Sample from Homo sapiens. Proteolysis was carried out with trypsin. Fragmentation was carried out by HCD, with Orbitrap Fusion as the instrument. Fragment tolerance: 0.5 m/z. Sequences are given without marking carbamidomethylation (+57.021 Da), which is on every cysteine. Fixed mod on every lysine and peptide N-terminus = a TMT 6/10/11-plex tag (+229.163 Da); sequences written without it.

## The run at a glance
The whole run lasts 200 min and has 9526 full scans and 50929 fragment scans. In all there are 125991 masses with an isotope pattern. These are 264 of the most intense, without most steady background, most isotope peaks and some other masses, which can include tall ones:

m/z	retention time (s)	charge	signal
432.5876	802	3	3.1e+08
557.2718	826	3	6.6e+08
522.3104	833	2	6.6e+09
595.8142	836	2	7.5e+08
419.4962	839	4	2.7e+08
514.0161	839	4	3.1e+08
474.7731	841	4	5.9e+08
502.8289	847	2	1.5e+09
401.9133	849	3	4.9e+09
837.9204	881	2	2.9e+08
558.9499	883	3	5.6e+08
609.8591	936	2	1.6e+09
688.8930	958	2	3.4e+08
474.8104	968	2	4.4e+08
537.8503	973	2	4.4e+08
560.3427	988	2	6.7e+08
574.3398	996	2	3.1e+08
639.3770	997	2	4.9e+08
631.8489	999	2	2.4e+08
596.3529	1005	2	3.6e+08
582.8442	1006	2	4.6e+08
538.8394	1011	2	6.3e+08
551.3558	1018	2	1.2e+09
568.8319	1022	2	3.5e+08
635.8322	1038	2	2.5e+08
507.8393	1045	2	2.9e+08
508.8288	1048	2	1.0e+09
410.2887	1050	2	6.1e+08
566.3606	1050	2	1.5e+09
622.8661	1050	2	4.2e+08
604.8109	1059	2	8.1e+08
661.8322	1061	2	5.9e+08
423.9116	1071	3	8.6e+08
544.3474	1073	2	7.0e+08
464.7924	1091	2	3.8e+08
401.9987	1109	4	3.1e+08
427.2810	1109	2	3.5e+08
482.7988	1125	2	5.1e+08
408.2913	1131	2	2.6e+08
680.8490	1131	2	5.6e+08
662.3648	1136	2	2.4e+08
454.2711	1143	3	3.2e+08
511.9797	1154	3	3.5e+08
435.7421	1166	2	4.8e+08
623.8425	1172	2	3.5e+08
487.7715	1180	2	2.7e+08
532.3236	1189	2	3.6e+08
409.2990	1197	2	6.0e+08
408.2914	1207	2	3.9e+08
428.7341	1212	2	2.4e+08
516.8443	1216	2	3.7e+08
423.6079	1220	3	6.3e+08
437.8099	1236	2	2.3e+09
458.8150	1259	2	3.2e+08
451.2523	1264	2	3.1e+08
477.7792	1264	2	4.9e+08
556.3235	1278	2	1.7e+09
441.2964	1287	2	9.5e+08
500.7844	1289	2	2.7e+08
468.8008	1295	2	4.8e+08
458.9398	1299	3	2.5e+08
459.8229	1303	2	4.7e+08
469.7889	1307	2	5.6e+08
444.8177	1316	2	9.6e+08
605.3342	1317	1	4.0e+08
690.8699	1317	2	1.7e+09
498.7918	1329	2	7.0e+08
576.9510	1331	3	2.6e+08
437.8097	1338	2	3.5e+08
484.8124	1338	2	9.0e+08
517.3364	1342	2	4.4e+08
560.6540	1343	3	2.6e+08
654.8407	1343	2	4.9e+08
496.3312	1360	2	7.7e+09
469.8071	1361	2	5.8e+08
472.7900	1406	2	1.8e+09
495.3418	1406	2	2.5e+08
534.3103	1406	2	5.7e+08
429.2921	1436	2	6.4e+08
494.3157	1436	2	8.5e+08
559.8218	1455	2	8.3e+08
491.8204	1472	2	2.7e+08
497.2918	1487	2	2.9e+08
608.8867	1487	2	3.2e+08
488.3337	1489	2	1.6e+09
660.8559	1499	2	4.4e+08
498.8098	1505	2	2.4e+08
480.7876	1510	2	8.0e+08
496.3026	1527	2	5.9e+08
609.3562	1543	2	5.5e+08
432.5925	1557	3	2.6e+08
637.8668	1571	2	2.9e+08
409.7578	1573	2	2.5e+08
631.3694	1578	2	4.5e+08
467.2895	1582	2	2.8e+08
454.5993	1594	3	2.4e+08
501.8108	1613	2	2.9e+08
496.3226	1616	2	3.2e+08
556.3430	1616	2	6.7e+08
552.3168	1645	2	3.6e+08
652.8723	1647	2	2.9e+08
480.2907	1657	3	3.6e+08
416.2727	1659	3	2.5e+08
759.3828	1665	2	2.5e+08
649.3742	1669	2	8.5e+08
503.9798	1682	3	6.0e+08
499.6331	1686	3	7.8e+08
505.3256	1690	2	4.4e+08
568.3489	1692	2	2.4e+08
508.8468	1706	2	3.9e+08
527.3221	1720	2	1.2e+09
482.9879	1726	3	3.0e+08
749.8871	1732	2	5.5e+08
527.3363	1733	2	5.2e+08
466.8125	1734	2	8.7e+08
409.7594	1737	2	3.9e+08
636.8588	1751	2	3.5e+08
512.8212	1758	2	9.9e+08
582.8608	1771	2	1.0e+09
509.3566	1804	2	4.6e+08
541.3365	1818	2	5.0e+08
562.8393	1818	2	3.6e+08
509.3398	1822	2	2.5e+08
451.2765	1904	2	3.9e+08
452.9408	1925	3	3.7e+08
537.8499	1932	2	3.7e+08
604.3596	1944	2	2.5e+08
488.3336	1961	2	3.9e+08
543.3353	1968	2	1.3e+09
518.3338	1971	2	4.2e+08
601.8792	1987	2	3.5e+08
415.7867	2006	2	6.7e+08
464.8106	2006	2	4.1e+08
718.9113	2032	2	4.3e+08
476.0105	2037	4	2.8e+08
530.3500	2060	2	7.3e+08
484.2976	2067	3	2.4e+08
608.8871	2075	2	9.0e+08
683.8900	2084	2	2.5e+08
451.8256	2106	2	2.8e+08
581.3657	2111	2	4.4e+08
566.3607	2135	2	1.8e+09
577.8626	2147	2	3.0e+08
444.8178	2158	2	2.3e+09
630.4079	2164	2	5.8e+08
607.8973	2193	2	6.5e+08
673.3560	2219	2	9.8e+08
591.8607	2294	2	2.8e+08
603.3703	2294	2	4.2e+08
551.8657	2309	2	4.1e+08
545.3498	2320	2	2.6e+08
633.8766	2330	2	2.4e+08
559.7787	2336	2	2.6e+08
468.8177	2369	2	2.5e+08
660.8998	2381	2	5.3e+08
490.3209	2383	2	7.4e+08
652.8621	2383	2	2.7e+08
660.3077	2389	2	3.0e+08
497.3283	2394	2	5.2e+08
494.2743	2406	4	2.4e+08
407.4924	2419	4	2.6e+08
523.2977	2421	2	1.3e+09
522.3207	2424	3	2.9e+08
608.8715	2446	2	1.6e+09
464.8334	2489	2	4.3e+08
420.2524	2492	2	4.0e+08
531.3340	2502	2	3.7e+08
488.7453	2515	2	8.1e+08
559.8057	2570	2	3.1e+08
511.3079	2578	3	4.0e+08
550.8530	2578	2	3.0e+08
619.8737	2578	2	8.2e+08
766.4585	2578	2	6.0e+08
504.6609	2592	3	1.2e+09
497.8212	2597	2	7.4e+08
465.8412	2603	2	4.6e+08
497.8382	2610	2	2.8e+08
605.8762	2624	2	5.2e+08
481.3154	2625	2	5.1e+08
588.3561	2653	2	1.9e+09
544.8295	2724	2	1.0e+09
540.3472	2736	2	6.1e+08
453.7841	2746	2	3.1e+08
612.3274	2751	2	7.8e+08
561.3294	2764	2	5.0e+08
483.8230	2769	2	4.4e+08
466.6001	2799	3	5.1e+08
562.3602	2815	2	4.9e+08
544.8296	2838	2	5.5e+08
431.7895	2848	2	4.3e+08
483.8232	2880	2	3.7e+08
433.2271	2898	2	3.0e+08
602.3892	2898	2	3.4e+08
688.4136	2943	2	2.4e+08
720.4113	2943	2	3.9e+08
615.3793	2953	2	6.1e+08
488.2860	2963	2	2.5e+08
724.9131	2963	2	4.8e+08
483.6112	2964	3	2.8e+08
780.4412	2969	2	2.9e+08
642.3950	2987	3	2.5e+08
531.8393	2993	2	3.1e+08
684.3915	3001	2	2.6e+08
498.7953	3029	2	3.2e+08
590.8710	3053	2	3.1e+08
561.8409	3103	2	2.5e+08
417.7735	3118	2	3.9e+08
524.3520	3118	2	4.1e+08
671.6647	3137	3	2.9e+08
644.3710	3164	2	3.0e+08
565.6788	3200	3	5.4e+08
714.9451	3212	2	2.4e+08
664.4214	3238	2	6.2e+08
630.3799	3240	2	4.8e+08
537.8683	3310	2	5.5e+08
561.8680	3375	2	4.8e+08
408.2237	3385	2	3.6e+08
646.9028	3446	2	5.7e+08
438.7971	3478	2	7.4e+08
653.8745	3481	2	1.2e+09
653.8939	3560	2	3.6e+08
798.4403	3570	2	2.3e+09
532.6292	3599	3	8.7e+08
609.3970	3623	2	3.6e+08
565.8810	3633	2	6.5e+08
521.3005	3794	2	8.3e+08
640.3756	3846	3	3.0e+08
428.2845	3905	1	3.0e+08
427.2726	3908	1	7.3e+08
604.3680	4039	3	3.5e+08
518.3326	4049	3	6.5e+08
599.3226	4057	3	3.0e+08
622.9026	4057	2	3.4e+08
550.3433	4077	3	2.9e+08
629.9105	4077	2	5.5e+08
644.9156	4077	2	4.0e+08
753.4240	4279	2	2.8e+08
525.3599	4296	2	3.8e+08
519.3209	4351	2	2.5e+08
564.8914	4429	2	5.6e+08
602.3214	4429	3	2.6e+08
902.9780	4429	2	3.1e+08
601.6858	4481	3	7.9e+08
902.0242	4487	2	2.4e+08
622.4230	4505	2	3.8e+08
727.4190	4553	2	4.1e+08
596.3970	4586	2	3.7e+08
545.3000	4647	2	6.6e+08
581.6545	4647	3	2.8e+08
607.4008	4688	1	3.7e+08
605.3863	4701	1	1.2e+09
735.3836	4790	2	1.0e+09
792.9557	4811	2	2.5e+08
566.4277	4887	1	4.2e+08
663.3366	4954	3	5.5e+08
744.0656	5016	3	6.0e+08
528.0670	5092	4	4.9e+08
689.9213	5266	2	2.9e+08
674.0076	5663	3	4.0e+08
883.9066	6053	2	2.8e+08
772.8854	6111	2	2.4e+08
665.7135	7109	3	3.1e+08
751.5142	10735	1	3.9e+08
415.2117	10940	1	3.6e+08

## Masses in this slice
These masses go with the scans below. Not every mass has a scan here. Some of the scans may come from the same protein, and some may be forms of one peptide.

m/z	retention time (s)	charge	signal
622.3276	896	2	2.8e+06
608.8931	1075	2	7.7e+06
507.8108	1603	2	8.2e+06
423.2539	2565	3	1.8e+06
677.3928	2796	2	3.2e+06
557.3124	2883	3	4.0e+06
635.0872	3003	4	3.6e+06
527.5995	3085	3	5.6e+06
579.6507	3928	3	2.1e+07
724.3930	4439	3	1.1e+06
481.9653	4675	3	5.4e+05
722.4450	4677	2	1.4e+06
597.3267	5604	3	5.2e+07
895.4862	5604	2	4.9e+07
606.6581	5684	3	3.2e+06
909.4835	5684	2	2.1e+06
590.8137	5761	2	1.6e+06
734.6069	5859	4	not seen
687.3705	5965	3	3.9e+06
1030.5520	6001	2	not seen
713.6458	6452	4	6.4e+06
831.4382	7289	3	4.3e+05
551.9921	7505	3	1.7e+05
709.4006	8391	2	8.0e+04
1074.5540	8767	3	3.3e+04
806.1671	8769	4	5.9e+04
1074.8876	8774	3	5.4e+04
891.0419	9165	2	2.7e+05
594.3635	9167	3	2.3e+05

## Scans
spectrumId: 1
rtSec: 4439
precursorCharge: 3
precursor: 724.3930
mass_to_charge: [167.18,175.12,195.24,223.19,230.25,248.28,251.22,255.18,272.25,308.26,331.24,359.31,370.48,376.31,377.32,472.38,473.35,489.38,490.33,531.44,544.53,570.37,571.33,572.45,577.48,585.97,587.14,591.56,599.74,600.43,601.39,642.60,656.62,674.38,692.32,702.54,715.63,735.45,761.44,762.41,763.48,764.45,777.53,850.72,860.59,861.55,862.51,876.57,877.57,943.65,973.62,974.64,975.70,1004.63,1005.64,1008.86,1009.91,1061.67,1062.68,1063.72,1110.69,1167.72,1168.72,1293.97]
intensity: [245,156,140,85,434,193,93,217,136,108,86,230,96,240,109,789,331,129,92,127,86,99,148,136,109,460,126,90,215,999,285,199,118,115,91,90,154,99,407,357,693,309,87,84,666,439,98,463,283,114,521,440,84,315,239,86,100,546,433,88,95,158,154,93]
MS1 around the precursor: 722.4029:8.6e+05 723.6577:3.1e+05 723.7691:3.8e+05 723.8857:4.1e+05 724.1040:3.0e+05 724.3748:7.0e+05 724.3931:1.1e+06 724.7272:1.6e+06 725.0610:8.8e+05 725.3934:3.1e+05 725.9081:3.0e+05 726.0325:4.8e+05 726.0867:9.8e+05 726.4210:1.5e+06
Proposed peptide: ELQYLQGHLVSSDLSPR - very strong
Source protein: Midasin (MDN1, Q9NU22)
Marked peaks: 175.12: y1+, 255.18: y2-NH3+, 272.25: y2+, 331.24: a1+, 359.31: y3+ or b1+, 472.38: y4+ or b2+, 570.37: y5-NH3+, 600.43: b3+, 601.39: b3+ 13C, 656.62: b9++, 674.38: y6+, 735.45: a4+, 761.44: y7+, 763.48: b4+, 764.45: b4+ 13C, 777.53: y14-H2O++, 850.72: y15++ or b13++, 860.59: y8+, 861.55: y8+ 13C, 876.57: b5+, 877.57: b5+ 13C, 973.62: y9+, 1004.63: b6+, 1005.64: b6+ 13C, 1061.67: b7+, 1062.68: b7+ 13C, 1110.69: y10+, 1167.72: y11+

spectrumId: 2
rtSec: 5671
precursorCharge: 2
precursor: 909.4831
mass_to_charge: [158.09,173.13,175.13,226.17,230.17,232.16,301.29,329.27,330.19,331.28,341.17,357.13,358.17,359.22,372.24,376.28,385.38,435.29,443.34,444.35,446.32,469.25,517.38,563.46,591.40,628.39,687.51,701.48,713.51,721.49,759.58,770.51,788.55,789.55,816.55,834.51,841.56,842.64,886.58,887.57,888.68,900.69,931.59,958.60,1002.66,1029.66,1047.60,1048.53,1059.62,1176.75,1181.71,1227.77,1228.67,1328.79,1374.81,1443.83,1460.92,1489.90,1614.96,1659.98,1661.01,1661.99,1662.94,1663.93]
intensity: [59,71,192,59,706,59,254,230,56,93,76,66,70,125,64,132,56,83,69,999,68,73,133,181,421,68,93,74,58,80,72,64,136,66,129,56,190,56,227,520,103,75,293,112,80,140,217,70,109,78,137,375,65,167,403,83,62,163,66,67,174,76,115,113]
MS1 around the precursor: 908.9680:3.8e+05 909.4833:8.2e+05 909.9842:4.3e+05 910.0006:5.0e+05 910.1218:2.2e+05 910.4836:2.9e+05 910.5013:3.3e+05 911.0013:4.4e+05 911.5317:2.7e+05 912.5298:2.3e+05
Proposed peptide: VDFPQDQLT[+27.9949]ALTGR - strong
Source protein: Malate dehydrogenase, mitochondrial (MDH2, P40926)
Marked peaks: 158.09: y1-NH3+, 175.13: y1+, 232.16: y2+, 301.29: a1+, 329.27: b1+, 435.29: y8-H2O++, 444.35: b2+, 446.32: y4+, 517.38: y5+, 563.46: a3+, 591.40: b3+, 628.39: y6-H2O+, 759.58: y7+, 788.55: a5+, 816.55: b5+, 887.57: y8+, 888.68: y8+ 13C, 900.69: p-H2O++, 931.59: b6+, 1002.66: y9+, 1059.62: b7+, 1227.77: y11+, 1228.67: y11+ 13C, 1374.81: y12+, 1489.90: y13+

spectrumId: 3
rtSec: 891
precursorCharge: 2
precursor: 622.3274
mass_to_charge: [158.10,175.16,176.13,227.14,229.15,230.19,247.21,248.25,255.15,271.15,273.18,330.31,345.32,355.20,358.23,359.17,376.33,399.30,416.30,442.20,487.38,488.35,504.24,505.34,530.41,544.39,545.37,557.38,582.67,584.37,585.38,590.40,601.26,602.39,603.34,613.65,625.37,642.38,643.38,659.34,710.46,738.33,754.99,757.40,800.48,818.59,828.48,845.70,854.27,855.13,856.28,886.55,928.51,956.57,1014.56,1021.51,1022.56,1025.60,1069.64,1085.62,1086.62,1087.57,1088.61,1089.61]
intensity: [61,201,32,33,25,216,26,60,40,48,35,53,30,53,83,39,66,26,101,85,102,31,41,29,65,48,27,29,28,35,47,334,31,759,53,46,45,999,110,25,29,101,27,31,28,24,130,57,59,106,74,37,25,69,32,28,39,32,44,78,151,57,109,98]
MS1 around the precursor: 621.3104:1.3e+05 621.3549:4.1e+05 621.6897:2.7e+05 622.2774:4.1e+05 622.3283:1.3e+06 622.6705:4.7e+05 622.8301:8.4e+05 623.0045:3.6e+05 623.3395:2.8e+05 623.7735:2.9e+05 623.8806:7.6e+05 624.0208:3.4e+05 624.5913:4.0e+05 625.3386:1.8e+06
Proposed peptide: QEDPEQLR - very strong
Source protein: Transcription initiation factor TFIID subunit 4 (TAF4, O00268)
Marked peaks: 158.10: y1-NH3+, 175.16: y1+, 271.15: y2-NH3+, 273.18: y4++, 330.31: a1+, 358.23: b1+, 399.30: y3-NH3+, 416.30: y3+, 487.38: b2+, 488.35: b2+ 13C, 584.37: b3-H2O+, 585.38: b3-NH3+, 602.39: b3+, 603.34: b3+ 13C, 625.37: y5-NH3+, 642.38: y5+, 643.38: y5+ 13C, 757.40: y6+, 800.48: a5+, 828.48: b5+, 886.55: y7+, 928.51: a6+, 956.57: b6+, 1069.64: b7+

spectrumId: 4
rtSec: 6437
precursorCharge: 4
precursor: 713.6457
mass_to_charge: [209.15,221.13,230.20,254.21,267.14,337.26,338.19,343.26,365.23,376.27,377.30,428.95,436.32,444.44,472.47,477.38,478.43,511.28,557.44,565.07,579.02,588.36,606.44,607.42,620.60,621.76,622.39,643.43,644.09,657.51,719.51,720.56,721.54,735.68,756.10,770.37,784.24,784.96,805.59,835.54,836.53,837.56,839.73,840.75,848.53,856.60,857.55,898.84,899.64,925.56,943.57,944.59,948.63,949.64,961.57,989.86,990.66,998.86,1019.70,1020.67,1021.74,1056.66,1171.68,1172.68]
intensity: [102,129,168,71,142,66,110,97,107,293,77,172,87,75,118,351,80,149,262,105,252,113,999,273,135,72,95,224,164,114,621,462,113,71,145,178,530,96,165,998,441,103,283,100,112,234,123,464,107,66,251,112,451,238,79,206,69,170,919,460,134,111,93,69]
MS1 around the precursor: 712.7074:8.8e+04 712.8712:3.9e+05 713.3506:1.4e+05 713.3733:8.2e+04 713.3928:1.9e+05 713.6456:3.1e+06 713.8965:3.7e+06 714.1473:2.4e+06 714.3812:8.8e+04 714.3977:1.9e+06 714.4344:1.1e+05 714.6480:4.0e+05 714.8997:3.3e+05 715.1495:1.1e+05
Proposed peptide: LTLYDIAHT[+27.9949]PGVAADLSHIETK - strong
Source protein: Malate dehydrogenase, mitochondrial (MDH2, P40926)
Marked peaks: 343.26: b1+, 376.27: y1+, 377.30: y1+ 13C, 428.95: y5++, 444.44: b2+, 472.47: y6++, 477.38: y2+, 478.43: y2+ 13C, 557.44: b3+, 579.02: b8++, 606.44: y3+, 607.42: y3+ 13C, 643.43: b9++, 657.51: y10++, 719.51: y4+, 735.68: y12++, 784.24: y13++, 805.59: b13++, 835.54: b5+, 836.53: b5+ 13C, 848.53: y14++, 856.60: y5+, 857.55: y5+ 13C, 898.84: b15++, 925.56: y6-H2O+, 943.57: y6+, 944.59: y6+ 13C, 948.63: b6+, 949.64: b6+ 13C, 998.86: b17++, 1019.70: b7+, 1020.67: b7+ 13C, 1056.66: y7+, 1171.68: y8+, 1172.68: y8+ 13C

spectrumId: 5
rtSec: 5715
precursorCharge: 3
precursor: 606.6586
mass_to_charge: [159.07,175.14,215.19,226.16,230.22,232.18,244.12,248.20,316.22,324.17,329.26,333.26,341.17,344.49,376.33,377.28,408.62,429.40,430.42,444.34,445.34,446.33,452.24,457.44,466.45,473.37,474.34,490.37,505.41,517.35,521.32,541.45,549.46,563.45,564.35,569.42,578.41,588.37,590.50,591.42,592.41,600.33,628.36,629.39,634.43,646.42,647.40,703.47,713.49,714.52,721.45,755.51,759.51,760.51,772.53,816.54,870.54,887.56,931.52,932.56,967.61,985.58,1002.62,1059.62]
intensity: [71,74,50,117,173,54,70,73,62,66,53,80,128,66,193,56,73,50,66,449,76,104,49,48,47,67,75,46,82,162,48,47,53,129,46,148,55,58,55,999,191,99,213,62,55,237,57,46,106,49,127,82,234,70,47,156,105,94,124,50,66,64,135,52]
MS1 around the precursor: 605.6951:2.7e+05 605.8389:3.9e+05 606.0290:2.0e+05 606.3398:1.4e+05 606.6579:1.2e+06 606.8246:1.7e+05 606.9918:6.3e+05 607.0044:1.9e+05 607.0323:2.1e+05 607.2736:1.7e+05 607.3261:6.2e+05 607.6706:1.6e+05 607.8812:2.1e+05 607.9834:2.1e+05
Same neutral mass as scan 2, in a different charge state. The peaks in common include that scan's b7+, y1+, y2+, y4+, y5+, y7+, y8+ and y9+.
Proposed peptide: VDFPQDQLT[+27.9949]ALTGR - strong
Source protein: Malate dehydrogenase, mitochondrial (MDH2, P40926)
Marked peaks: 175.14: y1+, 215.19: y2-NH3+, 232.18: y2+, 316.22: y3-NH3+, 329.26: b1+, 333.26: y3+, 444.34: b2+ or y8++, 446.33: y4+, 517.35: y5+, 521.32: b7-H2O++, 563.45: a3+, 591.42: b3+, 592.41: b3+ 13C, 628.36: y6-H2O+, 646.42: y6+, 647.40: y6+ 13C, 759.51: y7+, 760.51: y7+ 13C, 816.54: b5+, 870.54: y8-NH3+, 887.56: y8+, 931.52: b6+, 932.56: b6+ 13C, 985.58: y9-NH3+, 1002.62: y9+, 1059.62: b7+

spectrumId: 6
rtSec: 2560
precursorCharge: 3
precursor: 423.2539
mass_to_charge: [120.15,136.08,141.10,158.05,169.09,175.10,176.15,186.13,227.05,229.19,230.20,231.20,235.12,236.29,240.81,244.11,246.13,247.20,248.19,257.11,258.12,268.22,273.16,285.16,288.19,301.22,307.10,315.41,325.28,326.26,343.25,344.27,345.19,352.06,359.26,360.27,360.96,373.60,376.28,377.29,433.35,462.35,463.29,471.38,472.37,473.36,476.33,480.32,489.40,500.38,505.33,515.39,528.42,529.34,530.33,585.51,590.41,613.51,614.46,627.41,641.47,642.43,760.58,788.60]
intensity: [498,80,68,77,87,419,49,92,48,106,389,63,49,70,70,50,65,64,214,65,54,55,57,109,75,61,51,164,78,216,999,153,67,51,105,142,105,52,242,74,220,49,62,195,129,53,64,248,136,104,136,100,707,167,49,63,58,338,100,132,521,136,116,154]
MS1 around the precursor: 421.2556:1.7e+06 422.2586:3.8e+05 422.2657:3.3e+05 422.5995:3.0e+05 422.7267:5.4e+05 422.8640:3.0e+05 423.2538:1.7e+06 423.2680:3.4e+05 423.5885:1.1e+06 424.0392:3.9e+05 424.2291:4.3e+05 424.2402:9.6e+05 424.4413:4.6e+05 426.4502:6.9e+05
Proposed peptide: LQGLFHPAR - very strong
Source protein: Splicing factor 3B subunit 1 (SF3B1, O75533)
Marked peaks: 120.15: immonium F, 175.10: y1+, 229.19: y2-NH3+, 240.81: y4++, 246.13: y2+, 325.28: y3-H2O+, 326.26: y3-NH3+, 343.25: y3+, 471.38: b2+, 480.32: y4+, 500.38: a3+, 528.42: b3+, 529.34: b3+ 13C, 627.41: y5+, 641.47: b4+, 642.43: b4+ 13C, 788.60: b5+

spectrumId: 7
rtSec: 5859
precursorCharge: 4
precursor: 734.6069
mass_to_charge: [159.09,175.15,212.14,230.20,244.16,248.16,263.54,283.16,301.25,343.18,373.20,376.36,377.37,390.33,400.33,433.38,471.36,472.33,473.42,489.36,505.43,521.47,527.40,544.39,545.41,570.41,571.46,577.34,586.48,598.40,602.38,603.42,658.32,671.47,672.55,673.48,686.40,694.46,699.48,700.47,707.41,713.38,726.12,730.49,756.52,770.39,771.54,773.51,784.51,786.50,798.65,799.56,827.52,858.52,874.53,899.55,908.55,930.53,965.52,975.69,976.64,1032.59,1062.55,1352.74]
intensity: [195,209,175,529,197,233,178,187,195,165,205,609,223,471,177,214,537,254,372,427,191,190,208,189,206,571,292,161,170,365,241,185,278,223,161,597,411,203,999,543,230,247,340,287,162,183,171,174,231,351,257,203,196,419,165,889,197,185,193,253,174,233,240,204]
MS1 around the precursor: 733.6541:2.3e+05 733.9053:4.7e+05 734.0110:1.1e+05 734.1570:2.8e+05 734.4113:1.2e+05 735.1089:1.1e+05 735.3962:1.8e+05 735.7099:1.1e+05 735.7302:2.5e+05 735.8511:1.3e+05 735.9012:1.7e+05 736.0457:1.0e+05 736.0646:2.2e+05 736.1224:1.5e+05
Proposed peptide: GIAVEVQDTPNACATFNFLCHEGR - very strong
Source protein: NADH dehydrogenase [ubiquinone] 1 alpha subcomplex assembly factor 3 (NDUFAF3, Q9BU61)
Marked peaks: 175.15: y1+, 343.18: y3-H2O+, 400.33: b2+, 471.36: b3+, 521.47: b8++, 570.41: b4+, 658.32: y5+, 671.47: a5+, 699.48: b5+, 700.47: b5+ 13C, 730.49: p-H2O++++, 756.52: y12++, 798.65: b6+, 908.55: b7-H2O+, 1032.59: y8+, 1352.74: b22++

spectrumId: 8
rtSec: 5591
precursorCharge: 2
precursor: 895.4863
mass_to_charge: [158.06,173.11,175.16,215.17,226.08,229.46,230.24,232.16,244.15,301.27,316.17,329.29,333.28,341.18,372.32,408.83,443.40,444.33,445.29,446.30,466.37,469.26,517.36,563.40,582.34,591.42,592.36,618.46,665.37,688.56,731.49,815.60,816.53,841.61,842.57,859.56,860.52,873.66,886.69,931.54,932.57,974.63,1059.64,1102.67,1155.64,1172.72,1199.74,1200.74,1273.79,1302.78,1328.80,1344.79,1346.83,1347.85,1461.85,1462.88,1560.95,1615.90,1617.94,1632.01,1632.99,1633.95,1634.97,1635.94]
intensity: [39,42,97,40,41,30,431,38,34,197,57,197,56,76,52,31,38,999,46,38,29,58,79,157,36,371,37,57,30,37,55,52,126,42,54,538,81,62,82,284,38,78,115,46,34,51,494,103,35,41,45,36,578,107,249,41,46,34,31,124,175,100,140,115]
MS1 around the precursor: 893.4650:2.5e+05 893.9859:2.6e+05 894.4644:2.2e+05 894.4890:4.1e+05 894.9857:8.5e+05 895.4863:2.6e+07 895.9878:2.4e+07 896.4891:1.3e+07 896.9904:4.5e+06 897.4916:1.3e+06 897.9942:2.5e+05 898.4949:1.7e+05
Against scan 2, the neutral mass is about 27.99 Da lighter. Recurring here: that scan's b3+, b5+, b6+, b7+, y1+, y2+, y4+ and y5+. Shifted by that mass: that scan's y8+ to 859.56, y9+ to 974.63, y11+ to 1199.74, y12+ to 1346.83, y13+ to 1461.85.
Proposed peptide: VDFPQDQLTALTGR - very strong
Source protein: Malate dehydrogenase, mitochondrial (MDH2, P40926)
Marked peaks: 175.16: y1+, 215.17: y2-NH3+, 232.16: y2+, 301.27: a1+, 316.17: y3-NH3+, 329.29: b1+, 333.28: y3+, 444.33: b2+, 445.29: b2+ 13C, 446.30: y4+, 517.36: y5+, 563.40: a3+, 591.42: b3+, 592.36: b3+ 13C, 618.46: y6+, 688.56: b4+, 816.53: b5+, 841.61: y8-H2O+, 842.57: y8-NH3+, 859.56: y8+, 860.52: y8+ 13C, 886.69: p-H2O++, 931.54: b6+, 932.57: b6+ 13C, 974.63: y9+, 1059.64: b7+, 1102.67: y10+, 1155.64: b8-NH3+, 1172.72: b8+, 1199.74: y11+, 1200.74: y11+ 13C, 1273.79: b9+, 1328.80: y12-H2O+, 1344.79: b10+, 1346.83: y12+, 1347.85: y12+ 13C, 1461.85: y13+, 1462.88: y13+ 13C, 1615.90: b13+

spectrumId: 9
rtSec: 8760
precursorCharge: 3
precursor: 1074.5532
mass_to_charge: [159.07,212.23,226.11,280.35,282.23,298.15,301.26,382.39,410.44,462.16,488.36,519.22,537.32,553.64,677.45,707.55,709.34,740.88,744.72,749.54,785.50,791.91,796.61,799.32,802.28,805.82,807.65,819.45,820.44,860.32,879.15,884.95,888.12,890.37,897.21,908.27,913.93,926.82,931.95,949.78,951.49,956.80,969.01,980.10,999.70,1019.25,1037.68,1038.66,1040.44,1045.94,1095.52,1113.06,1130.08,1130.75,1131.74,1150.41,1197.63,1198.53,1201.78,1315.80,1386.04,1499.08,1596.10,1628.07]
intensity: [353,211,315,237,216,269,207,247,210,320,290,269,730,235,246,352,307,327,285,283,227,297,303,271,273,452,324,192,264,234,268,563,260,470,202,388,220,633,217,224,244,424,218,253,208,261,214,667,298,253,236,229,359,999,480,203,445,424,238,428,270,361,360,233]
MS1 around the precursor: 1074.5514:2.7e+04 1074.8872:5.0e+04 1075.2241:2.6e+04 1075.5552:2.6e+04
Proposed peptide: EEPFSAFCWDQPLAALGPGVLAVPQHR - very strong
Source protein: Leukocyte receptor cluster member 9 (LENG9, Q96B70)
Marked peaks: 159.07: immonium W, 488.36: b2+, 537.32: y4+, 707.55: y6+, 819.45: b5+, 820.44: y7+, 890.37: b6+, 1037.68: b7+, 1130.75: y11+, 1131.74: y11+ 13C, 1197.63: b8+, 1198.53: b8+ 13C, 1201.78: b20++, 1386.04: y14+, 1499.08: y15+, 1596.10: y16+

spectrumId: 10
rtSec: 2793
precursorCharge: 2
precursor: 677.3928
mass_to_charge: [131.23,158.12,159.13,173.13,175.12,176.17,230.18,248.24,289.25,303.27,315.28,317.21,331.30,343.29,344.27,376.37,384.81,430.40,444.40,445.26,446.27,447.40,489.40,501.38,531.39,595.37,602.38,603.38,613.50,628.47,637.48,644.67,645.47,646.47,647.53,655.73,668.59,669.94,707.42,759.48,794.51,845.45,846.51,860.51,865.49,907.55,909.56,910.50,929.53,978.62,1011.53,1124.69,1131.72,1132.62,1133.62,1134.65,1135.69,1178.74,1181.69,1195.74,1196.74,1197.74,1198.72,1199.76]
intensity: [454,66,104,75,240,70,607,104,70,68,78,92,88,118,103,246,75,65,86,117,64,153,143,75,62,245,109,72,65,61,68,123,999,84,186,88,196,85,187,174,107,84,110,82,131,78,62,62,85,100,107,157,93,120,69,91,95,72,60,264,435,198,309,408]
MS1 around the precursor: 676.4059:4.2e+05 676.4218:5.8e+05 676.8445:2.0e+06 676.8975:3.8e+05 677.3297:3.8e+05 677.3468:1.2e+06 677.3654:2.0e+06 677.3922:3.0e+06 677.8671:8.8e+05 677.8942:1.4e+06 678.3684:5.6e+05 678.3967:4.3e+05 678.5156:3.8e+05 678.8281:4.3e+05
Proposed peptide: SQSAFDLK - weak
Source protein: Structural maintenance of chromosomes protein 2 (SMC2, O95347), if the peptide is right
Marked peaks: 289.25: a1+, 317.21: b1+, 376.37: y1+, 445.26: b2+, 489.40: y2+, 668.59: p-H2O++, 865.49: b6+, 909.56: y6+, 978.62: b7+

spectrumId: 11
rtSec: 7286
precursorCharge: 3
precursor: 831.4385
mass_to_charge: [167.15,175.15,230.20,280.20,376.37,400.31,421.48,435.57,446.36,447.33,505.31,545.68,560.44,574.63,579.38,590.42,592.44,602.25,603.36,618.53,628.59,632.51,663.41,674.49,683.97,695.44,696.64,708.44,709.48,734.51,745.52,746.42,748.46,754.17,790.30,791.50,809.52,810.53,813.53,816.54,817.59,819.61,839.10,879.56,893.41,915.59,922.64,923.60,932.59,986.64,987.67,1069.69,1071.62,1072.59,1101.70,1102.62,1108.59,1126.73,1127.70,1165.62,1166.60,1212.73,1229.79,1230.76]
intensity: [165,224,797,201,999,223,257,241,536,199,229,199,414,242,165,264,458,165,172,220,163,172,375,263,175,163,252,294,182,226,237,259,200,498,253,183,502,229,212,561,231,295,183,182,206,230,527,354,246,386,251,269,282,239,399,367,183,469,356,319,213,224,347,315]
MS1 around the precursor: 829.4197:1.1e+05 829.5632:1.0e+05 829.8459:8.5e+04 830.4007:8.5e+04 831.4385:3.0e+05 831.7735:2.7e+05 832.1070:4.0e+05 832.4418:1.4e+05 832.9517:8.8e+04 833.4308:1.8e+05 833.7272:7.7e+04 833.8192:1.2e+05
Proposed peptide: SYVETLFGHQDAVAALDALSR - very strong
Source protein: U3 small nucleolar RNA-interacting protein 2 (RRP9, O43818)
Marked peaks: 175.15: y1+, 446.36: y4+, 447.33: y4+ 13C, 579.38: b3+, 632.51: b9++, 674.49: y6+, 683.97: y13++, 696.64: b10++, 708.44: b4+, 745.52: y7+, 754.17: b11++, 809.52: b5+, 810.53: b5+ 13C, 816.54: y8+, 817.59: y8+ 13C, 839.10: b13++, 893.41: y17++, 915.59: y9+, 922.64: b6+, 923.60: b6+ 13C, 986.64: y10+, 987.67: y10+ 13C, 1069.69: b7+, 1101.70: y11+, 1108.59: b8-H2O+, 1126.73: b8+, 1127.70: b8+ 13C, 1212.73: y12-NH3+, 1229.79: y12+, 1230.76: y12+ 13C

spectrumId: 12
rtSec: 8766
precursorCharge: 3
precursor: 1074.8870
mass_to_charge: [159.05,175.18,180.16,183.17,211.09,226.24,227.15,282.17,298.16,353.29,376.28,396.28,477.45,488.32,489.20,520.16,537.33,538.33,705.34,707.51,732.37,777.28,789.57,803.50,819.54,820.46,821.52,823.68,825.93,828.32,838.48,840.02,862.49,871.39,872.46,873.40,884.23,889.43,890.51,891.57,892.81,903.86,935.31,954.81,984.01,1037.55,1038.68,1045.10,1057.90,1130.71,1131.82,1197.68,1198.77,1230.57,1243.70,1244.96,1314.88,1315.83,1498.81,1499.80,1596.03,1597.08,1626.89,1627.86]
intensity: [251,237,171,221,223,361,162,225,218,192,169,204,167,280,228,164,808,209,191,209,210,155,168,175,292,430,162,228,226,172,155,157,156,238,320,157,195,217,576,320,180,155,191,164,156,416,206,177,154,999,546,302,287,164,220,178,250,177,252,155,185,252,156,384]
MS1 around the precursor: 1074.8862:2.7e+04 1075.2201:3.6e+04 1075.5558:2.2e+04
Proposed peptide: EEPFSAFCWDQPLAALGPGVLAVPQHR selected as M+1 - very strong
Source protein: Leukocyte receptor cluster member 9 (LENG9, Q96B70)
Marked peaks: 159.05: immonium W, 175.18: y1+, 488.32: b2+, 537.33: y4+, 538.33: y4+ 13C, 707.51: y6+, 732.37: b4+, 803.50: y7-NH3+, 819.54: b5+, 820.46: y7+, 821.52: y7+ 13C, 872.46: b6-H2O+, 873.40: b6-H2O+ 13C, 890.51: b6+, 891.57: b6+ 13C, 954.81: b14++, 1037.55: b7+, 1038.68: b7+ 13C, 1130.71: y11+, 1131.82: y11+ 13C, 1197.68: b8+, 1198.77: b8+ 13C, 1243.70: y12+, 1314.88: y13+, 1315.83: y13+ 13C, 1498.81: b10+ or y15+, 1596.03: y16+, 1626.89: b11+

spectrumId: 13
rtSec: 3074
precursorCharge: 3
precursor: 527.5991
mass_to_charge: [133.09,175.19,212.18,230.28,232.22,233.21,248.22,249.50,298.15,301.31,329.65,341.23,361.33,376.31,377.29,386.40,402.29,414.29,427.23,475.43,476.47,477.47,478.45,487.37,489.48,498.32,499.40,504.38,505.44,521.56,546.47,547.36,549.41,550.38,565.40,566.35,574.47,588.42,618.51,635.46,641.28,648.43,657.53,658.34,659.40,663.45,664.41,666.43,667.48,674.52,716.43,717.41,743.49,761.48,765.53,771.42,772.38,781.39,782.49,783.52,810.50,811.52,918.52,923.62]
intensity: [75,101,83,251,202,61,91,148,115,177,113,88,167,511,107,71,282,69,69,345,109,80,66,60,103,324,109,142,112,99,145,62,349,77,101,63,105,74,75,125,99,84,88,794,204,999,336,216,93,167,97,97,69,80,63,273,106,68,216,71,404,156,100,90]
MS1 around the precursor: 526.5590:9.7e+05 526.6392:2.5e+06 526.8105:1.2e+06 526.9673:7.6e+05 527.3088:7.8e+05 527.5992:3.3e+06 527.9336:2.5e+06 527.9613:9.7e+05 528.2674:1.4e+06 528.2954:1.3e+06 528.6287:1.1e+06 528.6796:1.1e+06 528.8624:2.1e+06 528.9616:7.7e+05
Proposed peptide: ATFNFLCHEGR - very strong
Source protein: NADH dehydrogenase [ubiquinone] 1 alpha subcomplex assembly factor 3 (NDUFAF3, Q9BU61)
Marked peaks: 175.19: y1+, 232.22: y2+, 301.31: b1+, 329.65: y5++, 361.33: y3+, 386.40: y6++, 402.29: b2+, 498.32: y4+, 499.40: y4+ 13C, 549.41: b3+, 550.38: b3+ 13C, 635.46: a4+, 641.28: y5-NH3+ or y10++, 658.34: y5+, 659.40: y5+ 13C, 663.45: b4+, 664.41: b4+ 13C, 666.43: b9-H2O++, 771.42: y6+, 772.38: y6+ 13C, 810.50: b5+, 811.52: b5+ 13C, 918.52: y7+, 923.62: b6+

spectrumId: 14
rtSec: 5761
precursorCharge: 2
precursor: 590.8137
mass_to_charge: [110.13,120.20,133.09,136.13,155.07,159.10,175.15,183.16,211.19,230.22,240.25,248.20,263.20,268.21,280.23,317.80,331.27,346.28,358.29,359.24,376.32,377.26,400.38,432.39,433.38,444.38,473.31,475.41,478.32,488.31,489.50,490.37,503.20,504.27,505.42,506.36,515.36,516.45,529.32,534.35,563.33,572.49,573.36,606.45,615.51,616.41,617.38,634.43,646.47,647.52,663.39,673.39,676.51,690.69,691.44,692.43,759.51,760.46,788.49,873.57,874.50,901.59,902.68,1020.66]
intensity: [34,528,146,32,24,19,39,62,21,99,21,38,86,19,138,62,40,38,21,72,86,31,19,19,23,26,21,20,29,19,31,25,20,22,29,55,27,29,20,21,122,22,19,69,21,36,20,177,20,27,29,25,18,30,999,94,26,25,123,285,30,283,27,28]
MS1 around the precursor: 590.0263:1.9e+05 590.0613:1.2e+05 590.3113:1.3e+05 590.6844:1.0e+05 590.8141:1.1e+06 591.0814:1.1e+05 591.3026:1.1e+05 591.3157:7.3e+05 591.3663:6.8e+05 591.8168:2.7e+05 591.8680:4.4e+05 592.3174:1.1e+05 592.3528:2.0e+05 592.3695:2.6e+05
Proposed peptide: EFGAGPLFN - very strong
Source protein: Splicing factor 3B subunit 1 (SF3B1, O75533)
Marked peaks: 120.20: immonium F, 133.09: y1+, 263.20: y2-NH3+, 280.23: y2+, 331.27: a1+, 359.24: b1+, 376.32: y3-NH3+, 377.26: y3-NH3+ 13C, 473.31: y4-NH3+, 478.32: a2+, 488.31: b2-H2O+, 506.36: b2+, 529.32: y5-H2O+, 563.33: b3+, 606.45: a4+, 616.41: b4-H2O+, 634.43: b4+, 673.39: b5-H2O+, 691.44: b5+, 692.43: b5+ 13C, 788.49: b6+, 873.57: a7+, 901.59: b7+, 902.68: b7+ 13C, 1020.66: a8+

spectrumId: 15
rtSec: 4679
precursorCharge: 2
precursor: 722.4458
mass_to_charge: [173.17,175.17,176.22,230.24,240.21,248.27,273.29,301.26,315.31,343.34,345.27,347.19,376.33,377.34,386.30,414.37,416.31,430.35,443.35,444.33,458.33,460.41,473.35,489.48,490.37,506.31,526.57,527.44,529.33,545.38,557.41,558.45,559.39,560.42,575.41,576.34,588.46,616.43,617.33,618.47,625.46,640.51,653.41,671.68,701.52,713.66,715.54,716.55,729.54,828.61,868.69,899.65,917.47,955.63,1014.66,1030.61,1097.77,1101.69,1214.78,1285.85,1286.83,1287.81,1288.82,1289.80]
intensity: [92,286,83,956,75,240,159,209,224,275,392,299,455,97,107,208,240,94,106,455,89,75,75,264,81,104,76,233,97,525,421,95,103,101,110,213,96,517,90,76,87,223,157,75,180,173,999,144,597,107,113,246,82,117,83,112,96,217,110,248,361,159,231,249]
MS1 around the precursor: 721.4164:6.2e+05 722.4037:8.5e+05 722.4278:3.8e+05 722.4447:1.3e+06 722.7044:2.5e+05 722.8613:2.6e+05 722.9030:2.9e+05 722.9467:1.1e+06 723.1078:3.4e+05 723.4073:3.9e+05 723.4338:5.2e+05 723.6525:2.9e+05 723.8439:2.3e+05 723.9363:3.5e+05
Proposed peptide: ISDAIPELK - very strong
Source protein: Malate dehydrogenase, mitochondrial (MDH2, P40926)
Marked peaks: 315.31: a1+, 343.34: b1+, 376.33: y1+, 377.34: y1+ 13C, 430.35: b2+, 489.48: y2+, 490.37: y2+ 13C, 527.44: b3-H2O+, 545.38: b3+, 588.46: a4+, 616.43: b4+, 617.33: b4+ 13C, 618.47: y3+, 701.52: a5+, 713.66: p-H2O++, 715.54: y4+, 716.55: y4+ 13C, 729.54: b5+, 828.61: y5+, 899.65: y6+, 955.63: b7+, 1014.66: y7+, 1101.69: y8+

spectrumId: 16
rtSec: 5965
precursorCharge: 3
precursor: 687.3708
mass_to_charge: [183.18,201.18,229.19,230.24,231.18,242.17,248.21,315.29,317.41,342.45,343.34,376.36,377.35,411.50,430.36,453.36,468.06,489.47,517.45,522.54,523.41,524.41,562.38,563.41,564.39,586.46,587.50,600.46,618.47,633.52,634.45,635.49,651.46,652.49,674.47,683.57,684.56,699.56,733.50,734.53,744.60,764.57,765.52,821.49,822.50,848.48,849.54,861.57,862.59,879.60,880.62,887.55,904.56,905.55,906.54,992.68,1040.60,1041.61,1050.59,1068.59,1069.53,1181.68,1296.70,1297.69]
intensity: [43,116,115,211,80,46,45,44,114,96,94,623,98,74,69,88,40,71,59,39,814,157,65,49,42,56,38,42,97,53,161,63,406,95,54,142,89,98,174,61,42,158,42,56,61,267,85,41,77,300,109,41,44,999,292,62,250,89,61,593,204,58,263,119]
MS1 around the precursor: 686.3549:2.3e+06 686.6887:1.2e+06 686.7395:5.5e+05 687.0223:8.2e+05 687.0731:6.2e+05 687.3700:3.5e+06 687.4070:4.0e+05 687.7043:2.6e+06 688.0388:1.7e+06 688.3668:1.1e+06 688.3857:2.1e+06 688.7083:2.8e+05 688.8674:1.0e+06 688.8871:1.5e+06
Proposed peptide: LSSTDDGYIDLQFK - very strong
Source protein: Transmembrane protein 230 (TMEM230, Q96A57)
Marked peaks: 315.29: a1+, 376.36: y1+, 377.35: y1+ 13C, 430.36: b2+, 453.36: b7++, 489.47: a3+, 517.45: b3+, 523.41: y2+, 524.41: y2+ 13C, 600.46: b4-H2O+, 618.47: b4+, 633.52: y3-H2O+, 634.45: y3-NH3+, 635.49: y3-NH3+ 13C, 651.46: y3+, 652.49: y3+ 13C, 733.50: b5+, 734.53: b5+ 13C, 764.57: y4+, 765.52: y4+ 13C, 848.48: b6+, 849.54: b6+ 13C, 861.57: y5-H2O+, 862.59: y5-NH3+, 879.60: y5+, 880.62: y5+ 13C, 887.55: b7-H2O+, 905.55: b7+, 906.54: b7+ 13C, 992.68: y6+, 1050.59: b8-H2O+, 1068.59: b8+, 1069.53: b8+ 13C, 1181.68: b9+, 1296.70: b10+, 1297.69: b10+ 13C

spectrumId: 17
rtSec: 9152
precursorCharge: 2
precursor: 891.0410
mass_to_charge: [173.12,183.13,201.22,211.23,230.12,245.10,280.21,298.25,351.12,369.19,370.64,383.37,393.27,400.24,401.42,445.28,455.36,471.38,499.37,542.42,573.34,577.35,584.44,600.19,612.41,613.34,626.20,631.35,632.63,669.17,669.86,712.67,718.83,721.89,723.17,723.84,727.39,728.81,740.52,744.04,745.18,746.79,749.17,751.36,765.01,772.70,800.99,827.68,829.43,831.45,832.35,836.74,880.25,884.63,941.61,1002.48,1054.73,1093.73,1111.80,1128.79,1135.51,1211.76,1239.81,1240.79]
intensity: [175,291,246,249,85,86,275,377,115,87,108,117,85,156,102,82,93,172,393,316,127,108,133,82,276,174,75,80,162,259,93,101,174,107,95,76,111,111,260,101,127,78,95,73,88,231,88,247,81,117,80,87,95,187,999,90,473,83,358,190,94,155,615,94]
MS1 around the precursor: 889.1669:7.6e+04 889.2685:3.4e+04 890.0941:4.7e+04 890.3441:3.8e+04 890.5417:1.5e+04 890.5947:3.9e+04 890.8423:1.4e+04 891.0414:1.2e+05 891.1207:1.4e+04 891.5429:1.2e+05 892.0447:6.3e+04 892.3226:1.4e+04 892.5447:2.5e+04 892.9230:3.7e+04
Proposed peptide: VAVLGASGGIGQPLSLL - very strong
Source protein: Malate dehydrogenase, mitochondrial (MDH2, P40926)
Marked peaks: 245.10: y2+, 400.24: b2+, 445.28: y4+, 471.38: a3+, 499.37: b3+, 542.42: y5+, 584.44: a4+, 612.41: b4+, 727.39: y7+, 740.52: b6+, 827.68: b7+, 884.63: b8+, 941.61: b9+, 1054.73: b10+, 1093.73: b11-H2O+, 1111.80: b11+, 1211.76: a12+, 1239.81: b12+, 1240.79: b12+ 13C

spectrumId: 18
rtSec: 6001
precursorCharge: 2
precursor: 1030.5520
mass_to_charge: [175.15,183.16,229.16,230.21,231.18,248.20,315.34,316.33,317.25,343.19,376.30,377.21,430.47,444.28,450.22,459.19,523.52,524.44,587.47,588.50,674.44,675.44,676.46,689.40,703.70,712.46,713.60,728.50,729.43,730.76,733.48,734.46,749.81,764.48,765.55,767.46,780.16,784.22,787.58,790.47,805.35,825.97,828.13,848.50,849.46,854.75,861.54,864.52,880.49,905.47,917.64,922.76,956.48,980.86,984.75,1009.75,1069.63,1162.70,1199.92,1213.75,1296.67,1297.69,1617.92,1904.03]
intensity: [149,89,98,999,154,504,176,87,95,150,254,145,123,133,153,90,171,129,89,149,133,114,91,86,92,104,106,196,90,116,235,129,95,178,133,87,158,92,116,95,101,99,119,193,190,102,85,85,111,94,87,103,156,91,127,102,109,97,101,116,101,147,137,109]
Same neutral mass as scan 16, at another charge. The peaks in common include scan 16's b2+, b5+, b6+, b7+, b10+, y1+, y2+ and y4+.
Proposed peptide: LSSTDDGYIDLQFK - very strong
Source protein: Transmembrane protein 230 (TMEM230, Q96A57)
Marked peaks: 315.34: a1+, 343.19: b1+, 376.30: y1+, 430.47: b2+, 523.52: y2+, 733.48: b5+, 734.46: b5+ 13C, 764.48: y4+, 848.50: b6+, 861.54: y5-H2O+, 905.47: b7+, 1296.67: b10+

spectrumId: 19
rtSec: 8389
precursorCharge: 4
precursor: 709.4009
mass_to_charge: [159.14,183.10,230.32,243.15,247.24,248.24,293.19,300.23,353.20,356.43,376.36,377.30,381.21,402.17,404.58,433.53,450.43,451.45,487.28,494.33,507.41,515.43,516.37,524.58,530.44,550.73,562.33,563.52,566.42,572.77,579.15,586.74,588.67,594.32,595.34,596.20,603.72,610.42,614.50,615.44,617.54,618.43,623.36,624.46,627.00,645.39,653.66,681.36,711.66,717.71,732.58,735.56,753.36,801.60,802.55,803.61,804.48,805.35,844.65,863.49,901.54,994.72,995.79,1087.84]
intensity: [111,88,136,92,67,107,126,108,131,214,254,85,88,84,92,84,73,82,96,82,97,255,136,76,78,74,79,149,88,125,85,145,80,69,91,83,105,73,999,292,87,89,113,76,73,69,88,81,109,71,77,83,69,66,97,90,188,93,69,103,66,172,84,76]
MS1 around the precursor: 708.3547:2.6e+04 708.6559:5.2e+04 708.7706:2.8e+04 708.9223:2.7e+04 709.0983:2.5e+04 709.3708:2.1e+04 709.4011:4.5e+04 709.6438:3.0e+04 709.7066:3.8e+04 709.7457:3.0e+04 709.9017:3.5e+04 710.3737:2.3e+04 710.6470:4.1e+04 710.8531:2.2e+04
Proposed peptide: unassigned

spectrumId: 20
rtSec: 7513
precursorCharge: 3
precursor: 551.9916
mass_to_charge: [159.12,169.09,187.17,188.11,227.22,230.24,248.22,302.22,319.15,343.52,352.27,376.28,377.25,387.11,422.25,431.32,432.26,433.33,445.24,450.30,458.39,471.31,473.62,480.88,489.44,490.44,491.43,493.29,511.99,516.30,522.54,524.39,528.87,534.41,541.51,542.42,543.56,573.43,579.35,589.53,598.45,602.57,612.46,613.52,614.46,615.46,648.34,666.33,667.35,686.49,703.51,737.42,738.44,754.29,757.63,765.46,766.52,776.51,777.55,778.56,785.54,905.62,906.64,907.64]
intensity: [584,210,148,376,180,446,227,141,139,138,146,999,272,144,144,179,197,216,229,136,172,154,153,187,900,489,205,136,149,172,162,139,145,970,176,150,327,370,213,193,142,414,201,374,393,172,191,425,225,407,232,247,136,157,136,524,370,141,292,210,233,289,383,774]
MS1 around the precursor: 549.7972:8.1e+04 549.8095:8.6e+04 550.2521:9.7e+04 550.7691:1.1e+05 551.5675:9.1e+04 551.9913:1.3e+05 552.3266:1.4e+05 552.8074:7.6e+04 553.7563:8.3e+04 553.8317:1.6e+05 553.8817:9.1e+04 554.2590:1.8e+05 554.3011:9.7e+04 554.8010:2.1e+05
Proposed peptide: SDFSVWTILK - very strong
Source protein: Oxysterol-binding protein-related protein 2 (OSBPL2, Q9H1P3)
Marked peaks: 159.12: immonium W, 352.27: y4++, 376.28: y1+, 377.25: y1+ 13C, 432.26: b2+, 445.24: y5++, 489.44: y2+, 579.35: b3+, 602.57: y3+, 648.34: b4-H2O+, 666.33: b4+, 667.35: b4+ 13C, 703.51: y4+, 765.46: b5+

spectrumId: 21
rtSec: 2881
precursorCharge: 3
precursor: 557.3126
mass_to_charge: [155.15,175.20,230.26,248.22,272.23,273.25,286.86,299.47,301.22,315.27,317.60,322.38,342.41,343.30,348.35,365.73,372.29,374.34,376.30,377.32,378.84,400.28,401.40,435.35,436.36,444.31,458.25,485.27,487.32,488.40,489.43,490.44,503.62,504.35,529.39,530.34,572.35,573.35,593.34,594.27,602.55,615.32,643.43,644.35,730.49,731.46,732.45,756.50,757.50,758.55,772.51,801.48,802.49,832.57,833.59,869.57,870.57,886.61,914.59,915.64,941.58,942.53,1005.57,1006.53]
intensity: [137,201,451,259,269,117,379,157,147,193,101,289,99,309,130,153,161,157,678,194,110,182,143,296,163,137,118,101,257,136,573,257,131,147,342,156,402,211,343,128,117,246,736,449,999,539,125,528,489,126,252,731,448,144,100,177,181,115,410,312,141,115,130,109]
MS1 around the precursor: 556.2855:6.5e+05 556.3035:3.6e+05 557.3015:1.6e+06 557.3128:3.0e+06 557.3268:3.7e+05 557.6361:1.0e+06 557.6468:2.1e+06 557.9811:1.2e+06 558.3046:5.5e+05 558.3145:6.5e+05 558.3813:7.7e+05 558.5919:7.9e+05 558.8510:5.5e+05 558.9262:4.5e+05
Proposed peptide: IGSQDALIAHYPR - very strong
Source protein: Splicing factor 3B subunit 1 (SF3B1, O75533)
Marked peaks: 175.20: y1+, 272.23: y2+, 286.86: y4++, 315.27: a1+, 322.38: y5++, 343.30: b1+, 372.29: a2+, 378.84: y6++, 400.28: b2+, 435.35: y3+ or y7++, 487.32: b3+, 572.35: y4+, 643.43: y5+, 730.49: b5+, 731.46: b5+ 13C, 756.50: y6+, 801.48: b6+, 802.49: b6+ 13C, 869.57: y7+, 914.59: b7+

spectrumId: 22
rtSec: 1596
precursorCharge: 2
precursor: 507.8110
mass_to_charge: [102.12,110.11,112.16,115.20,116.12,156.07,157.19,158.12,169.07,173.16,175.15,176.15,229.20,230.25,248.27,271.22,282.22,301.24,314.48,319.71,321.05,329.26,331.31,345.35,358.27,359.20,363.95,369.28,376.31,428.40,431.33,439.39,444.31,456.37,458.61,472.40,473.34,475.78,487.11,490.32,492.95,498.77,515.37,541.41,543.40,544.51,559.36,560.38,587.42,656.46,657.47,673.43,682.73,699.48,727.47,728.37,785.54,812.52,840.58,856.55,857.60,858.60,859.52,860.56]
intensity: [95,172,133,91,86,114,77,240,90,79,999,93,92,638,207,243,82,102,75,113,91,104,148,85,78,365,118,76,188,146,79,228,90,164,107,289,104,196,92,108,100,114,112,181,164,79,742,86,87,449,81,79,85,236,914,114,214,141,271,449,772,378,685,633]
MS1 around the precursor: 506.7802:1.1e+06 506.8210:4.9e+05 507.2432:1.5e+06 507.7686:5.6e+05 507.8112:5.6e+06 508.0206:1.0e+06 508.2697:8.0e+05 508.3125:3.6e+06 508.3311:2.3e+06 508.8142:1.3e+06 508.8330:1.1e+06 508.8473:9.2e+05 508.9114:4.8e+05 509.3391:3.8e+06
Proposed peptide: ELSPALR - strong or PTLDALR - very weak
The fragments do not clearly separate these candidates.
Source protein: Midasin (MDN1, Q9NU22)
Marked peaks for the leading candidate: 158.12: y1-NH3+, 175.15: y1+, 271.22: y2-NH3+, 331.31: a1+, 359.20: y3+ or b1+, 444.31: a2+, 456.37: y4+, 472.40: b2+, 473.34: b2+ 13C, 498.77: p-H2O++, 541.41: b3-H2O+, 543.40: y5+, 544.51: y5+ 13C, 559.36: b3+, 560.38: b3+ 13C, 656.46: y6+, 657.47: y6+ 13C, 699.48: a5+, 727.47: b5+, 728.37: b5+ 13C, 812.52: a6+, 840.58: b6+

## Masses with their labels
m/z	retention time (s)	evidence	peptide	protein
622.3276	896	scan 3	QEDPEQLR	TAF4
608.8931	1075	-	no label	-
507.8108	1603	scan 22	ELSPALR	MDN1
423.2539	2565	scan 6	LQGLFHPAR	SF3B1
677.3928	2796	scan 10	SQSAFDLK (uncertain)	SMC2, if the peptide is right
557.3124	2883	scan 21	IGSQDALIAHYPR	SF3B1
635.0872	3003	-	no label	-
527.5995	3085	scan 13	ATFNFLCHEGR	NDUFAF3
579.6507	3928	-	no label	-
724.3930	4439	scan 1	ELQYLQGHLVSSDLSPR	MDN1
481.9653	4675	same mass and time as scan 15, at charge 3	ISDAIPELK	MDH2
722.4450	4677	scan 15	ISDAIPELK	MDH2
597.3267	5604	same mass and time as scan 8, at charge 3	VDFPQDQLTALTGR	MDH2
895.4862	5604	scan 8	VDFPQDQLTALTGR	MDH2
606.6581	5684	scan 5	VDFPQDQLT[+27.9949]ALTGR	MDH2
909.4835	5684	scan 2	VDFPQDQLT[+27.9949]ALTGR	MDH2
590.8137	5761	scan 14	EFGAGPLFN	SF3B1
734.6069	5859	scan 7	GIAVEVQDTPNACATFNFLCHEGR	NDUFAF3
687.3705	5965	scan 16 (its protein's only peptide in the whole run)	LSSTDDGYIDLQFK	TMEM230 (rests on one peptide)
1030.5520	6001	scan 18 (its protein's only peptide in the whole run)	LSSTDDGYIDLQFK	TMEM230 (rests on one peptide)
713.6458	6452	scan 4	LTLYDIAHT[+27.9949]PGVAADLSHIETK	MDH2
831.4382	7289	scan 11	SYVETLFGHQDAVAALDALSR	RRP9
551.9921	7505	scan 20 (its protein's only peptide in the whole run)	SDFSVWTILK	OSBPL2 (rests on one peptide)
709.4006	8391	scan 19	no label	-
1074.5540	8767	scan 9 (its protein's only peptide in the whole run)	EEPFSAFCWDQPLAALGPGVLAVPQHR	LENG9 (rests on one peptide)
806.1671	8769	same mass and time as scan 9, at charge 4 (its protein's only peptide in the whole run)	EEPFSAFCWDQPLAALGPGVLAVPQHR	LENG9 (rests on one peptide)
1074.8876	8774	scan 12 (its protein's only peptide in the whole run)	EEPFSAFCWDQPLAALGPGVLAVPQHR selected as M+1	LENG9 (rests on one peptide)
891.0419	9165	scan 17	VAVLGASGGIGQPLSLL	MDH2
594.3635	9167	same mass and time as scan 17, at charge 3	VAVLGASGGIGQPLSLL	MDH2

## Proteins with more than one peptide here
- Scans 1 and 22: 2 peptides of Midasin (MDN1, Q9NU22). These scans cover residues 250-266 and 1531-1537 of its 5596 residues.
- Scans 2, 4, 5, 8, 15 and 17: 4 peptides of Malate dehydrogenase, mitochondrial (MDH2, P40926). These scans cover residues 27-43, 53-74, 216-229 and 316-324 of its 338 residues.
- Scans 6, 14 and 21: 3 peptides of Splicing factor 3B subunit 1 (SF3B1, O75533). These scans cover residues 525-533, 1251-1259 and 1274-1286 of its 1304 residues.
- Scans 7 and 13: 2 peptides of NADH dehydrogenase [ubiquinone] 1 alpha subcomplex assembly factor 3 (NDUFAF3, Q9BU61). These scans cover residues 138-161 of its 184 residues.